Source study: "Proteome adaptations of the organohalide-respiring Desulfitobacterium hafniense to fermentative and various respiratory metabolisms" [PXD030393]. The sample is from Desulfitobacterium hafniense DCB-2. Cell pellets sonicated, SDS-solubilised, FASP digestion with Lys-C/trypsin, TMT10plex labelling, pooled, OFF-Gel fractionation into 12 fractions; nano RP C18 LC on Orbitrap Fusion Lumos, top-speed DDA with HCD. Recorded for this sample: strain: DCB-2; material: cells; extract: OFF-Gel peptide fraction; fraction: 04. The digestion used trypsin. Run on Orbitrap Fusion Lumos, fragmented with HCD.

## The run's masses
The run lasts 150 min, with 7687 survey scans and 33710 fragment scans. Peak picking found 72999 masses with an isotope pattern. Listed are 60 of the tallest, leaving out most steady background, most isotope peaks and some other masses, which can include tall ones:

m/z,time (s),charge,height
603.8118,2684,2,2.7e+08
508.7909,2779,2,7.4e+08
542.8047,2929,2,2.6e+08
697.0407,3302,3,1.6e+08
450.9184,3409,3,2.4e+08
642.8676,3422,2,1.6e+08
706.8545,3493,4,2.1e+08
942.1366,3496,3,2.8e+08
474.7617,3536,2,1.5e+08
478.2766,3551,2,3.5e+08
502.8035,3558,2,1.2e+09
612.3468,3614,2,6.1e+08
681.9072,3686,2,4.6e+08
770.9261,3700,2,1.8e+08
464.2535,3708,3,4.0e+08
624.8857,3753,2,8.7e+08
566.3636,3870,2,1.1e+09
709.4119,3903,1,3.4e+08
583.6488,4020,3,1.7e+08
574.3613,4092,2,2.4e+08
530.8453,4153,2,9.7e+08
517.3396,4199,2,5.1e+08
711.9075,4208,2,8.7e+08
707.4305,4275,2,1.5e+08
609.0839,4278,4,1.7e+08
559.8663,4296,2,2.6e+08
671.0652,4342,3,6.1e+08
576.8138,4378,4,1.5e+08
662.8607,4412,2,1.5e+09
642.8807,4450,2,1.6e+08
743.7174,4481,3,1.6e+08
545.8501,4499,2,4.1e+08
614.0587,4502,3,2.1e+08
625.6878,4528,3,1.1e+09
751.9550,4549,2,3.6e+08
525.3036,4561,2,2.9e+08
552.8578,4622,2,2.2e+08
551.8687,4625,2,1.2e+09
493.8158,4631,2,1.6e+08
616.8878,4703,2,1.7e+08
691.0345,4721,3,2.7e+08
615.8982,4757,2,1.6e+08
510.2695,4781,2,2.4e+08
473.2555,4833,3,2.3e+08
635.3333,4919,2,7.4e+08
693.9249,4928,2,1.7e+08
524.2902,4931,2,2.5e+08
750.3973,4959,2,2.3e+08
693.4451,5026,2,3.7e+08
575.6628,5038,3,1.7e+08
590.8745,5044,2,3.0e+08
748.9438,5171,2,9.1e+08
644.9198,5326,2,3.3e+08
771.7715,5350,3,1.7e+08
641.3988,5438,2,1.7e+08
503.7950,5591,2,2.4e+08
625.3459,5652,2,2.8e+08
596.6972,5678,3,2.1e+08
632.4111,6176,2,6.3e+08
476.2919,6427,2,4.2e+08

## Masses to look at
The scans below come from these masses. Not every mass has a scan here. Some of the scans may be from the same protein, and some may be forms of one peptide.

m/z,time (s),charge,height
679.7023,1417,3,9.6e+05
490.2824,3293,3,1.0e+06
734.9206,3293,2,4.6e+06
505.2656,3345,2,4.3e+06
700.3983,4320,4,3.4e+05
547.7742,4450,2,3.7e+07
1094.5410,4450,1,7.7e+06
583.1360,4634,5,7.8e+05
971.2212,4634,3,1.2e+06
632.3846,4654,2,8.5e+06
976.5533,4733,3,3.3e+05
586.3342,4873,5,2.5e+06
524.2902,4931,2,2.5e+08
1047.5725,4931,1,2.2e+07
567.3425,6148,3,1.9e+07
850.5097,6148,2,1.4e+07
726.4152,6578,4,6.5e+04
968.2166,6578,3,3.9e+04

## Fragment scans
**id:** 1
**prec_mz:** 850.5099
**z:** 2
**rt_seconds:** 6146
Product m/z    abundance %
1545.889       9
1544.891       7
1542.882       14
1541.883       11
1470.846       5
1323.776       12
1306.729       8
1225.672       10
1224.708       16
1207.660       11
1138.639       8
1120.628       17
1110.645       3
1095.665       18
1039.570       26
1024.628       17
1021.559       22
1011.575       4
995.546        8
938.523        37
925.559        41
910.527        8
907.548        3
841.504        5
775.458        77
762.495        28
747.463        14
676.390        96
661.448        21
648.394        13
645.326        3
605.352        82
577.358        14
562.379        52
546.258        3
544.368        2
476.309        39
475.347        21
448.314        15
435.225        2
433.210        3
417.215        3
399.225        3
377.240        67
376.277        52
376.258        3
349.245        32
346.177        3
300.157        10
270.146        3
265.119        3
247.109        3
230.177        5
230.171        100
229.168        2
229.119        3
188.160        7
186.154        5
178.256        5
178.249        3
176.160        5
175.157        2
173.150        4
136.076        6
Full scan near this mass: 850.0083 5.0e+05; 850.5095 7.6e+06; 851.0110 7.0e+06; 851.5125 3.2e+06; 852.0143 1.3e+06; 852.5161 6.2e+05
Putative IDs:
  (tmt)-FVEAVYTVSVK(tmt), probability 0.99
What each peak is: y1+ +K(tmt) (376.28) | y2+ +V (475.35) | y3+ +S (562.38) | y4+ +V (661.45) | y5+ +T (762.50) | y6+ +Y (925.56) | y7+ +V (1024.63) | y8+ +A (1095.67) | y9+ +E (1224.71) | y10+ +V (1323.78) | b1+ +(tmt)-F (377.24) | b2+ +V (476.31) | b3+ +E (605.35) | b4+ +A (676.39) | b5+ +V (775.46) | b6+ +Y (938.52) | b7+ +T (1039.57) | b8+ +V (1138.64) | b9+ +S (1225.67) | y3-H2O+ (544.37) | y6-H2O+ (907.55) | b7-H2O+ (1021.56) | b8-H2O+ (1120.63) | b9-H2O+ (1207.66) | b10-H2O+ (1306.73) | a1+ (349.25) | a2+ (448.31) | a3+ (577.36) | a4+ (648.39) | a5+ (747.46) | a6+ (910.53) | a7+ (1011.58) | a8+ (1110.65) | precursor-H2O++ (841.50) | VE internal (229.12) | YT-H2O internal (247.11) | YT internal (265.12) | VEA internal (300.16) | VEAV internal (399.23) | AVYT internal (435.23) | imm. Y (136.08) | intact tag (230.17)

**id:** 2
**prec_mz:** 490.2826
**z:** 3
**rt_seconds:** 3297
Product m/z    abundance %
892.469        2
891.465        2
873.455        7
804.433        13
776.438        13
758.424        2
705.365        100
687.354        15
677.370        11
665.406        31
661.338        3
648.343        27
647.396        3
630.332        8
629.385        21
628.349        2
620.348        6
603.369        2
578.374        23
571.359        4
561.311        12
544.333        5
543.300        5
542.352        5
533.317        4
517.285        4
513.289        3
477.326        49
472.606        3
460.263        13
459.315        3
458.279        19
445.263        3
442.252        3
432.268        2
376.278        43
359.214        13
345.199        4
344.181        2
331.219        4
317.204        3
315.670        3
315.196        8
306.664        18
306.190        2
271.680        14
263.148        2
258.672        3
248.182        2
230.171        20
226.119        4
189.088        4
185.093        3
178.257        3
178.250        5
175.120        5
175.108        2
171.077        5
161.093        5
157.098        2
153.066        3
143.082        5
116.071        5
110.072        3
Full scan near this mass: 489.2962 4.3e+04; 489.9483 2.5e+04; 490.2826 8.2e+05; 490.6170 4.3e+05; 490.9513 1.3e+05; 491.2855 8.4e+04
Putative IDs:
  (tmt)-ETTSGVSTTK(tmt), probability 0.99
What each peak is: y1+ +K(tmt) (376.28) | y2+ +T (477.33) | y3+ +T (578.37) | y4+ +S (665.41) | b1+ +(tmt)-E (359.21) | b2+ +T (460.26) | b3+ +T (561.31) | b4+ +S (648.34) | b5+ +G (705.37) | b6+ +V (804.43) | b7+ +S (891.47) | y2-H2O+ (459.32) | y4-H2O+ (647.40) | b2-H2O+ (442.25) | b3-H2O+ (543.30) | b4-H2O+ (630.33) | b5-H2O+ (687.35) | b7-H2O+ (873.46) | a1+ (331.22) | a2+ (432.27) | a3+ (533.32) | a4+ (620.35) | a5+ (677.37) | a6+ (776.44) | GV internal (157.10) | TS-CO internal (161.09) | TS-H2O internal (171.08) | TS internal (189.09) | intact tag (230.17)

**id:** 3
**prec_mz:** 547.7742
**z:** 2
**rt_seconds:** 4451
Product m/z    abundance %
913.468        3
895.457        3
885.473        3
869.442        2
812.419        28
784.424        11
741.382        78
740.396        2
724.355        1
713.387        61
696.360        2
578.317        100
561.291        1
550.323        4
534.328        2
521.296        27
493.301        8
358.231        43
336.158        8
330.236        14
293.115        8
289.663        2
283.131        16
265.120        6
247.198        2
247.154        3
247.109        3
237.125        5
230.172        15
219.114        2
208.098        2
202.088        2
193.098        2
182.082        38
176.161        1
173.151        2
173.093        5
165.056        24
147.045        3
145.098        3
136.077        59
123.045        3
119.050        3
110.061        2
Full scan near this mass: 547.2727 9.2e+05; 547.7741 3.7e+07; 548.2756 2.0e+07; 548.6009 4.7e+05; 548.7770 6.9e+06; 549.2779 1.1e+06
Putative IDs:
  (tmt)-QYGYATY, probability 0.99
What each peak is: y1+ +Y (182.08) | y2+ +T (283.13) | b1+ +(tmt)-Q (358.23) | b2+ +Y (521.30) | b3+ +G (578.32) | b4+ +Y (741.38) | b5+ +A (812.42) | b6+ +T (913.47) | y2-H2O+ (265.12) | y3-H2O+ (336.16) | b3-NH3+ (561.29) | b4-NH3+ (724.36) | b6-H2O+ (895.46) | a1+ (330.24) | a2+ (493.30) | a3+ (550.32) | a4+ (713.39) | a5+ (784.42) | a6+ (885.47) | AT-CO internal (145.10) | AT internal (173.09) | imm. Y (136.08) | intact tag (230.17)

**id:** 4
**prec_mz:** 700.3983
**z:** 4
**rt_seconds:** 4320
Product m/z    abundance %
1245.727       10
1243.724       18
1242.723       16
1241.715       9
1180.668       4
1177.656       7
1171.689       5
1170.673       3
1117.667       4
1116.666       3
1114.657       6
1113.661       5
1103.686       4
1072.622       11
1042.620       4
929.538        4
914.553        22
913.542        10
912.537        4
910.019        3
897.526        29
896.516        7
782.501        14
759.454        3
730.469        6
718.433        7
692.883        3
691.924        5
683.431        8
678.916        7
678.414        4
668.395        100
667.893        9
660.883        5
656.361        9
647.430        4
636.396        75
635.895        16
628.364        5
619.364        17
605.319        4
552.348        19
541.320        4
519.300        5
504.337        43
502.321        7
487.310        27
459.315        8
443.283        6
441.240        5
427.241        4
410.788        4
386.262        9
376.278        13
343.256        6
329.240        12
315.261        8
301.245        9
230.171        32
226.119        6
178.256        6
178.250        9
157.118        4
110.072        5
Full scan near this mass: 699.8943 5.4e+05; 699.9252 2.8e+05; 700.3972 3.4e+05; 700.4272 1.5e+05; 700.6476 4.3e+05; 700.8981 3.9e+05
Putative IDs:
  (tmt)-TTSHPQVTAELVSDPADSK(tmt)K(tmt), probability 0.80
What each peak is: y1+ +K(tmt) (376.28) | y3++ +SK(tmt) (410.79) | y6+ +PAD (1103.69) | y6++ (552.35) | y10++ (759.45) | y13++ +TAE (910.02) | b3+ +(tmt)-TTS (519.30) | b4+ +H (656.36) | b6++ +PQ (441.24) | a4+ (628.36) | imm. H (110.07) | intact tag (230.17)

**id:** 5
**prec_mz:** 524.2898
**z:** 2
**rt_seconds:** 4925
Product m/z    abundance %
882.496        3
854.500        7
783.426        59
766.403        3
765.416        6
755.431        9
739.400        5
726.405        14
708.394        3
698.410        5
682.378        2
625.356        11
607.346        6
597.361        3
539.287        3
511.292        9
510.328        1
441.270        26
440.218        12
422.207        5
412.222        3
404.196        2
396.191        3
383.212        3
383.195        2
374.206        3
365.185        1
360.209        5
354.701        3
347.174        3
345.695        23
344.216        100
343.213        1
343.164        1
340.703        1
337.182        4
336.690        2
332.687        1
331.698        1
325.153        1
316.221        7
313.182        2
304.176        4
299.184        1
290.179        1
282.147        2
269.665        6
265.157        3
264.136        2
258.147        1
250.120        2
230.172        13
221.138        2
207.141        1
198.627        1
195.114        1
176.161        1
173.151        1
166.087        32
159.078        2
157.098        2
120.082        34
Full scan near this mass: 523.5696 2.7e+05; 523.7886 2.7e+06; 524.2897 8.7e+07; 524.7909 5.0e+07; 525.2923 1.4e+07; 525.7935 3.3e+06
Putative IDs:
  (tmt)-NPPSTGVF, probability 0.99
What each peak is: y1+ +F (166.09) | y2+ +V (265.16) | b1+ +(tmt)-N (344.22) | b2+ +P (441.27) | b4+ +PS (625.36) | b5+ +T (726.41) | b6+ +G (783.43) | b7+ +V (882.50) | b4-H2O+ (607.35) | b5-H2O+ (708.39) | b6-H2O+ (765.42) | b6-NH3+ (766.40) | a1+ (316.22) | a3+ (510.33) | a4+ (597.36) | a5+ (698.41) | a6+ (755.43) | a7+ (854.50) | GV internal (157.10) | TG internal (159.08) | PP internal (195.11) | TGV internal (258.15) | PPS-H2O internal (264.14) | PPS internal (282.15) | PSTG internal (343.16) | PPST internal (383.20) | PPSTG internal (440.22) | PPSTGV internal (539.29) | imm. F (120.08) | intact tag (230.17)

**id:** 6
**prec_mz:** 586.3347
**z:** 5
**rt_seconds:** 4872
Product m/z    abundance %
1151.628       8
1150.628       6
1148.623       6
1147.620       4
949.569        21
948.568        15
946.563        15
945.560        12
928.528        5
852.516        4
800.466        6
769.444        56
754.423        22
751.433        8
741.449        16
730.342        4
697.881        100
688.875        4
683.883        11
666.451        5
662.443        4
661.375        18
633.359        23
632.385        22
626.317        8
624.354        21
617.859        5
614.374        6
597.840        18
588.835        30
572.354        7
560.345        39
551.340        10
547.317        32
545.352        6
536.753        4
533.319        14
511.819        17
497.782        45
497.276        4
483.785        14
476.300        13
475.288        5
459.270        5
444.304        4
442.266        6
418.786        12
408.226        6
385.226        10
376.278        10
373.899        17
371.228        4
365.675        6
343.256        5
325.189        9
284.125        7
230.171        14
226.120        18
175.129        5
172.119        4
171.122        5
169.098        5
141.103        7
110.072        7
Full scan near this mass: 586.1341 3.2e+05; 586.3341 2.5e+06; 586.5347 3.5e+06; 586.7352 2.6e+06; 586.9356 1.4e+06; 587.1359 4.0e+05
Putative IDs: not identified

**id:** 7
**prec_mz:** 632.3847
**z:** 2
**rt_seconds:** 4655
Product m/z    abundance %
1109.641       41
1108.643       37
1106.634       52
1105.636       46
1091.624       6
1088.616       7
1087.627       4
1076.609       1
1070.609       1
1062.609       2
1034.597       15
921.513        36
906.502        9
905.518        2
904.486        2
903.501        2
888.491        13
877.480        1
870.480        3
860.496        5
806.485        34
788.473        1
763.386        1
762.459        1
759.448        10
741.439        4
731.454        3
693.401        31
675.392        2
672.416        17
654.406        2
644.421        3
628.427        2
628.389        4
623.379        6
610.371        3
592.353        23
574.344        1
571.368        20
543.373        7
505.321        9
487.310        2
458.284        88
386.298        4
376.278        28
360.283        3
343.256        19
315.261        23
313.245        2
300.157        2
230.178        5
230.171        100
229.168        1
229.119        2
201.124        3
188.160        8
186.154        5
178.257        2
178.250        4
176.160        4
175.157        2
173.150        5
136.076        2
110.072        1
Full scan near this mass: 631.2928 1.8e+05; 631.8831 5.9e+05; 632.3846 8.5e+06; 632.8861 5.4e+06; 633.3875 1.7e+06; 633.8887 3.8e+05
Putative IDs:
  (tmt)-IDITSEK(tmt), probability 0.99
What each peak is: y1+ +K(tmt) (376.28) | y2+ +E (505.32) | y3+ +S (592.35) | y4+ +T (693.40) | y5+ +I (806.49) | y6+ +D (921.51) | b1+ +(tmt)-I (343.26) | b2+ +D (458.28) | b3+ +I (571.37) | b4+ +T (672.42) | b5+ +S (759.45) | b6+ +E (888.49) | y2-H2O+ (487.31) | y3-H2O+ (574.34) | y4-H2O+ (675.39) | y5-H2O+ (788.47) | y6-H2O+ (903.50) | y6-NH3+ (904.49) | b4-H2O+ (654.41) | b5-H2O+ (741.44) | b6-H2O+ (870.48) | a1+ (315.26) | a3+ (543.37) | a4+ (644.42) | a5+ (731.45) | a6+ (860.50) | precursor-H2O++ (623.38) | DI-CO internal (201.12) | DI internal (229.12) | intact tag (230.17)

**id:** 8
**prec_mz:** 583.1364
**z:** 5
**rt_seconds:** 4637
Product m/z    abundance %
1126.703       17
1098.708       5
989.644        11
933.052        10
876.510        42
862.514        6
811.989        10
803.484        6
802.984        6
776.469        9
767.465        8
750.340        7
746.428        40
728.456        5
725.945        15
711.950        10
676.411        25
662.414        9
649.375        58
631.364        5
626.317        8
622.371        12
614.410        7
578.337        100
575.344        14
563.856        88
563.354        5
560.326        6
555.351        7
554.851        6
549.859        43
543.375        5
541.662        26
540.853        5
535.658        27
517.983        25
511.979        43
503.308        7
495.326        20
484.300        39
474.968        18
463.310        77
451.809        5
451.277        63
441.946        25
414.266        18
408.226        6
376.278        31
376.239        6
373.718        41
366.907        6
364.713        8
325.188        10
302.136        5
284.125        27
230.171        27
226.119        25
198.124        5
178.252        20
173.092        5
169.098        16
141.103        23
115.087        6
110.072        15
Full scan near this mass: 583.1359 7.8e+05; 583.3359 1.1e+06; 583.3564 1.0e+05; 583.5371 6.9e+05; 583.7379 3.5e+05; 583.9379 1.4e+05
Putative IDs:
  (tmt)-K(tmt)LTTSHPQVTAELVSDPADSK(tmt), probability 0.99
What each peak is: y1+ +K(tmt) (376.28) | y2+ +S (463.31) | y3+ +D (578.34) | y4+ +A (649.38) | y4++ (325.19) | y5+ +P (746.43) | y5++ (373.72) | b4++ (451.81) | b5+ +S (989.64) | b5++ (495.33) | b6+ +H (1126.70) | b6++ (563.86) | b6+++ (376.24) | b8++ +PQ (676.41) | b8+++ (451.28) | b9++ +V (725.95) | b9+++ (484.30) | b10++ +T (776.47) | b10+++ (517.98) | b11++ +A (811.99) | b11+++ (541.66) | b12++ +E (876.51) | b13++ +L (933.05) | b13+++ (622.37) | y3-H2O+ (560.33) | y4-H2O+ (631.36) | y5-H2O++ (364.71) | b6-H2O++ (554.85) | b10-H2O++ (767.47) | b11-H2O++ (802.98) | a6+ (1098.71) | PA-CO internal (141.10) | PA internal (169.10) | TA internal (173.09) | PQ-CO internal (198.12) | PQ internal (226.12) | DPA internal (284.13) | TAE internal (302.14) | PQVTAE internal (626.32) | imm. H (110.07) | intact tag (230.17) | b6-H2O++ M+1 (555.35) | b11-H2O++ M+1 (803.48)

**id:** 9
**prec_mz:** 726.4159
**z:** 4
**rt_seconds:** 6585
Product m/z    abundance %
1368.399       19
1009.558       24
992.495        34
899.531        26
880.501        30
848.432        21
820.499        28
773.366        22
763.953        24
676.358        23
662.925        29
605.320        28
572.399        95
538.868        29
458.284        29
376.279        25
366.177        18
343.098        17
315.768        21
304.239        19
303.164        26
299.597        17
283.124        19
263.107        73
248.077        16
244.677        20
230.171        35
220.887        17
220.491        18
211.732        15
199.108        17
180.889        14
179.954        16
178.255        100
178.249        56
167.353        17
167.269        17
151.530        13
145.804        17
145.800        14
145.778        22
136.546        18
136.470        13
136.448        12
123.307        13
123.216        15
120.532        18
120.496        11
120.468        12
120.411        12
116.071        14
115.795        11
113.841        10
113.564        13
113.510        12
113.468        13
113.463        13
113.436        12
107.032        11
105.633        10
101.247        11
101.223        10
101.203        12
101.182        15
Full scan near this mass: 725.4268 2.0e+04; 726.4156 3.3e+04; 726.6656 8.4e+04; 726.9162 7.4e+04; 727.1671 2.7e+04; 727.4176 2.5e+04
Putative IDs:
  (tmt)-N(deam)LM(ox)ATSQIGTLSDFTFK(tmt)PVK(tmt), probability 0.98
What each peak is: y1+ +K(tmt) (376.28) | y3+ +PV (572.40) | y5++ +FK(tmt) (538.87) | y7++ +FT (662.93) | y9++ +SD (763.95) | y10++ +L (820.50) | y12++ +GT (899.53) | b2+ +(tmt)-N(deam)L (458.28) | b3+ +M(ox) (605.32) | b4+ +A (676.36) | b7+ +TSQ (992.50) | intact tag (230.17)

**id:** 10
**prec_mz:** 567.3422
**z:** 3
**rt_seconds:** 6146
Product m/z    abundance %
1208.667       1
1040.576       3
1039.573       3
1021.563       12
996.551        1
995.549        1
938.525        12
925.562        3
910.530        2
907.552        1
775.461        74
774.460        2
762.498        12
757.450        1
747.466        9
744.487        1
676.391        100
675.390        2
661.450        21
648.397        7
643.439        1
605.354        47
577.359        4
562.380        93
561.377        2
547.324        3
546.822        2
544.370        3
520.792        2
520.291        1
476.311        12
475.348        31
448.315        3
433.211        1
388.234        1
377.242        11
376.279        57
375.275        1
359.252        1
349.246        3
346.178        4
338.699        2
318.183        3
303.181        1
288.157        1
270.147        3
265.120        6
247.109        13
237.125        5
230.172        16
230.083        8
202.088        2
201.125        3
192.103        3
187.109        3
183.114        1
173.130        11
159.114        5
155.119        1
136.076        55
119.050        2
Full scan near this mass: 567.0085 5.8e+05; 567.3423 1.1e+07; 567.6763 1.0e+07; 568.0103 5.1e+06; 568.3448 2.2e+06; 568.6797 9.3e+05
Same neutral mass as scan 1, at another charge and at about the same time. The peaks in common include scan 1's b6+, b7+, y1+, y2+, y3+, y4+, y5+ and y6+.
Putative IDs:
  (tmt)-FVEAVYTVSVK(tmt), probability 0.99
What each peak is: y1+ +K(tmt) (376.28) | y2+ +V (475.35) | y3+ +S (562.38) | y4+ +V (661.45) | y5+ +T (762.50) | y6+ +Y (925.56) | b1+ +(tmt)-F (377.24) | b2+ +V (476.31) | b3+ +E (605.35) | b4+ +A (676.39) | b5+ +V (775.46) | b6+ +Y (938.53) | b7+ +T (1039.57) | y1-NH3+ (359.25) | y3-H2O+ (544.37) | y4-H2O+ (643.44) | y5-H2O+ (744.49) | y6-H2O+ (907.55) | b5-H2O+ (757.45) | b7-H2O+ (1021.56) | a1+ (349.25) | a2+ (448.32) | a3+ (577.36) | a4+ (648.40) | a5+ (747.47) | a6+ (910.53) | VS-CO internal (159.11) | TV-CO internal (173.13) | TV-H2O internal (183.11) | VS internal (187.11) | TV internal (201.13) | YT-CO internal (237.13) | YT-H2O internal (247.11) | YT internal (265.12) | TVS-H2O internal (270.15) | TVS internal (288.16) | imm. Y (136.08) | intact tag (230.17) | b7+ M+1 (1040.58)

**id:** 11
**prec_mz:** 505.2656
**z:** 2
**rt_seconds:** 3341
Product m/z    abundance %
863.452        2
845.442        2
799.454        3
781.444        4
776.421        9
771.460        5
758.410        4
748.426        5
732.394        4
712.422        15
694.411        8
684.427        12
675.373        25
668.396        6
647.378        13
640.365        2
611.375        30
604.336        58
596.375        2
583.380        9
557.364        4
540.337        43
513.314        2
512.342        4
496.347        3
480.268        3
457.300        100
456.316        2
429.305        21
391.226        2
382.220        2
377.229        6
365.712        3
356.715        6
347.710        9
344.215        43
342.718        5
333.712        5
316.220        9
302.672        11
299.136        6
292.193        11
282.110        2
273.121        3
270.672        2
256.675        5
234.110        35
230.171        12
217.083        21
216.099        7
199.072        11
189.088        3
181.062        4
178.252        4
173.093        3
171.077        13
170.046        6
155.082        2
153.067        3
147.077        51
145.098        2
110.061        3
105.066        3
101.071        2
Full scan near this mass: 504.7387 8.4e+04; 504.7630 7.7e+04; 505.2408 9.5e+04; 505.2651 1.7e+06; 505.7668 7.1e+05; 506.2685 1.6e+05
Putative IDs:
  (tmt)-NLM(ox)ATSQ, probability 0.99
What each peak is: y1+ +Q (147.08) | y2+ +S (234.11) | b1+ +(tmt)-N (344.22) | b2+ +L (457.30) | b3+ +M(ox) (604.34) | b4+ +A (675.37) | b5+ +T (776.42) | b6+ +S (863.45) | y2-H2O+ (216.10) | y2-NH3+ (217.08) | b3-CH4SO+ (540.34) | b4-CH4SO+ (611.38) | b5-CH4SO+ (712.42) | b5-H2O+ (758.41) | b6-CH4SO+ (799.45) | b6-H2O+ (845.44) | a1+ (316.22) | a2+ (429.31) | a4+ (647.38) | a5+ (748.43) | AT-CO internal (145.10) | AT-H2O internal (155.08) | TS-H2O internal (171.08) | AT internal (173.09) | TS internal (189.09) | imm. Q (101.07) | intact tag (230.17)

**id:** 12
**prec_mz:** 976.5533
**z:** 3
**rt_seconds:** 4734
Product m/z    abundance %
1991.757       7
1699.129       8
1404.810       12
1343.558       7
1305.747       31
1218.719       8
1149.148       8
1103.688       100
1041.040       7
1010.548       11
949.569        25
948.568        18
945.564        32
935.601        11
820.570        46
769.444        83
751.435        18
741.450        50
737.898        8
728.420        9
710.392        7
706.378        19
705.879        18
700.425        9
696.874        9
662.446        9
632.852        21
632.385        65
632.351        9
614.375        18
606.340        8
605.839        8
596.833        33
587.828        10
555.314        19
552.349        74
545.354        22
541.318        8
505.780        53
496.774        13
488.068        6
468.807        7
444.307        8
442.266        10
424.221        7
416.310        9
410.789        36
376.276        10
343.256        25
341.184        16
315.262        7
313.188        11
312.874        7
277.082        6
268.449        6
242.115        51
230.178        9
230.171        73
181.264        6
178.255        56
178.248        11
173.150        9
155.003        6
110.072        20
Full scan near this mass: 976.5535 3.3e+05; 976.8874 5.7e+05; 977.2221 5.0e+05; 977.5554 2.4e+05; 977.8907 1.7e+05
Putative IDs:
  (tmt)-LTTSHP(ox)QVTAELVSDPADSK(tmt)K(tmt), probability 0.75
What each peak is: y1+ +K(tmt) (376.28) | y3+ +SK(tmt) (820.57) | y3++ (410.79) | y4+ +D (935.60) | y6+ +PA (1103.69) | y6++ (552.35) | y7+ +D (1218.72) | y8+ +S (1305.75) | y9+ +V (1404.81) | b1+ +(tmt)-L (343.26) | b2+ +T (444.31) | b3+ +T (545.35) | b4+ +S (632.39) | b5+ +H (769.44) | b7+ +P(ox)Q (1010.55) | b7++ (505.78) | b8++ +V (555.31) | b9++ +T (605.84) | b11++ +AE (705.88) | b4-H2O+ (614.38) | b5-H2O+ (751.44) | b7-H2O++ (496.77) | b9-H2O++ (596.83) | b10-H2O++ (632.35) | b11-H2O++ (696.87) | a1+ (315.26) | a2+ (416.31) | a5+ (741.45) | P(ox)Q internal (242.12) | P(ox)QV internal (341.18) | PADSK(tmt) internal (728.42) | imm. H (110.07) | intact tag (230.17) | b9++ M+1 (606.34) | b11++ M+1 (706.38)

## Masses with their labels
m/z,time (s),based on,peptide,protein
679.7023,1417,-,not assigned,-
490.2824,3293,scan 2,(tmt)-ETTSGVSTTK(tmt),Putative cell wall binding repeat 2-containing protein (B8FWI6)
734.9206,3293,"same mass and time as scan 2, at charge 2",(tmt)-ETTSGVSTTK(tmt),Putative cell wall binding repeat 2-containing protein (B8FWI6)
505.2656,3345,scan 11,(tmt)-NLM(ox)ATSQ,Putative cell wall binding repeat 2-containing protein (B8FWI6)
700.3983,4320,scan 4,(tmt)-TTSHPQVTAELVSDPADSK(tmt)K(tmt) (uncertain),"Putative cell wall binding repeat 2-containing protein (B8FWI6), if the peptide is right"
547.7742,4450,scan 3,(tmt)-QYGYATY,Putative cell wall binding repeat 2-containing protein (B8FWI6)
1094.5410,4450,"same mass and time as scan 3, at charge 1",(tmt)-QYGYATY,Putative cell wall binding repeat 2-containing protein (B8FWI6)
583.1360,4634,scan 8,(tmt)-K(tmt)LTTSHPQVTAELVSDPADSK(tmt),Putative cell wall binding repeat 2-containing protein (B8FWI6)
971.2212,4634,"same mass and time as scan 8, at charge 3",(tmt)-K(tmt)LTTSHPQVTAELVSDPADSK(tmt),Putative cell wall binding repeat 2-containing protein (B8FWI6)
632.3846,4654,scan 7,(tmt)-IDITSEK(tmt),Putative cell wall binding repeat 2-containing protein (B8FWI6)
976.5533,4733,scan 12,(tmt)-LTTSHP(ox)QVTAELVSDPADSK(tmt)K(tmt) (uncertain),"Putative cell wall binding repeat 2-containing protein (B8FWI6), if the peptide is right"
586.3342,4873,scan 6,not assigned,-
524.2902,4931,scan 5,(tmt)-NPPSTGVF,Putative cell wall binding repeat 2-containing protein (B8FWI6)
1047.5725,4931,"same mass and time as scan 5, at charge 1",(tmt)-NPPSTGVF,Putative cell wall binding repeat 2-containing protein (B8FWI6)
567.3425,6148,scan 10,(tmt)-FVEAVYTVSVK(tmt),Putative cell wall binding repeat 2-containing protein (B8FWI6)
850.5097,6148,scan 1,(tmt)-FVEAVYTVSVK(tmt),Putative cell wall binding repeat 2-containing protein (B8FWI6)
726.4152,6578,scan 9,(tmt)-N(deam)LM(ox)ATSQIGTLSDFTFK(tmt)PVK(tmt),Putative cell wall binding repeat 2-containing protein (B8FWI6)
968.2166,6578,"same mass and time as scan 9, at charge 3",(tmt)-N(deam)LM(ox)ATSQIGTLSDFTFK(tmt)PVK(tmt),Putative cell wall binding repeat 2-containing protein (B8FWI6)

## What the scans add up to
- Scans 1, 2, 3, 5, 7, 8, 9, 10 and 11: 8 peptides of Putative cell wall binding repeat 2-containing protein (Dhaf_4483, B8FWI6). These scans cover residues 303-310, 369-379, 400-406, 420-426, 484-513 and 563-583 of its 1135 residues. Scans 4 and 12 may belong here too.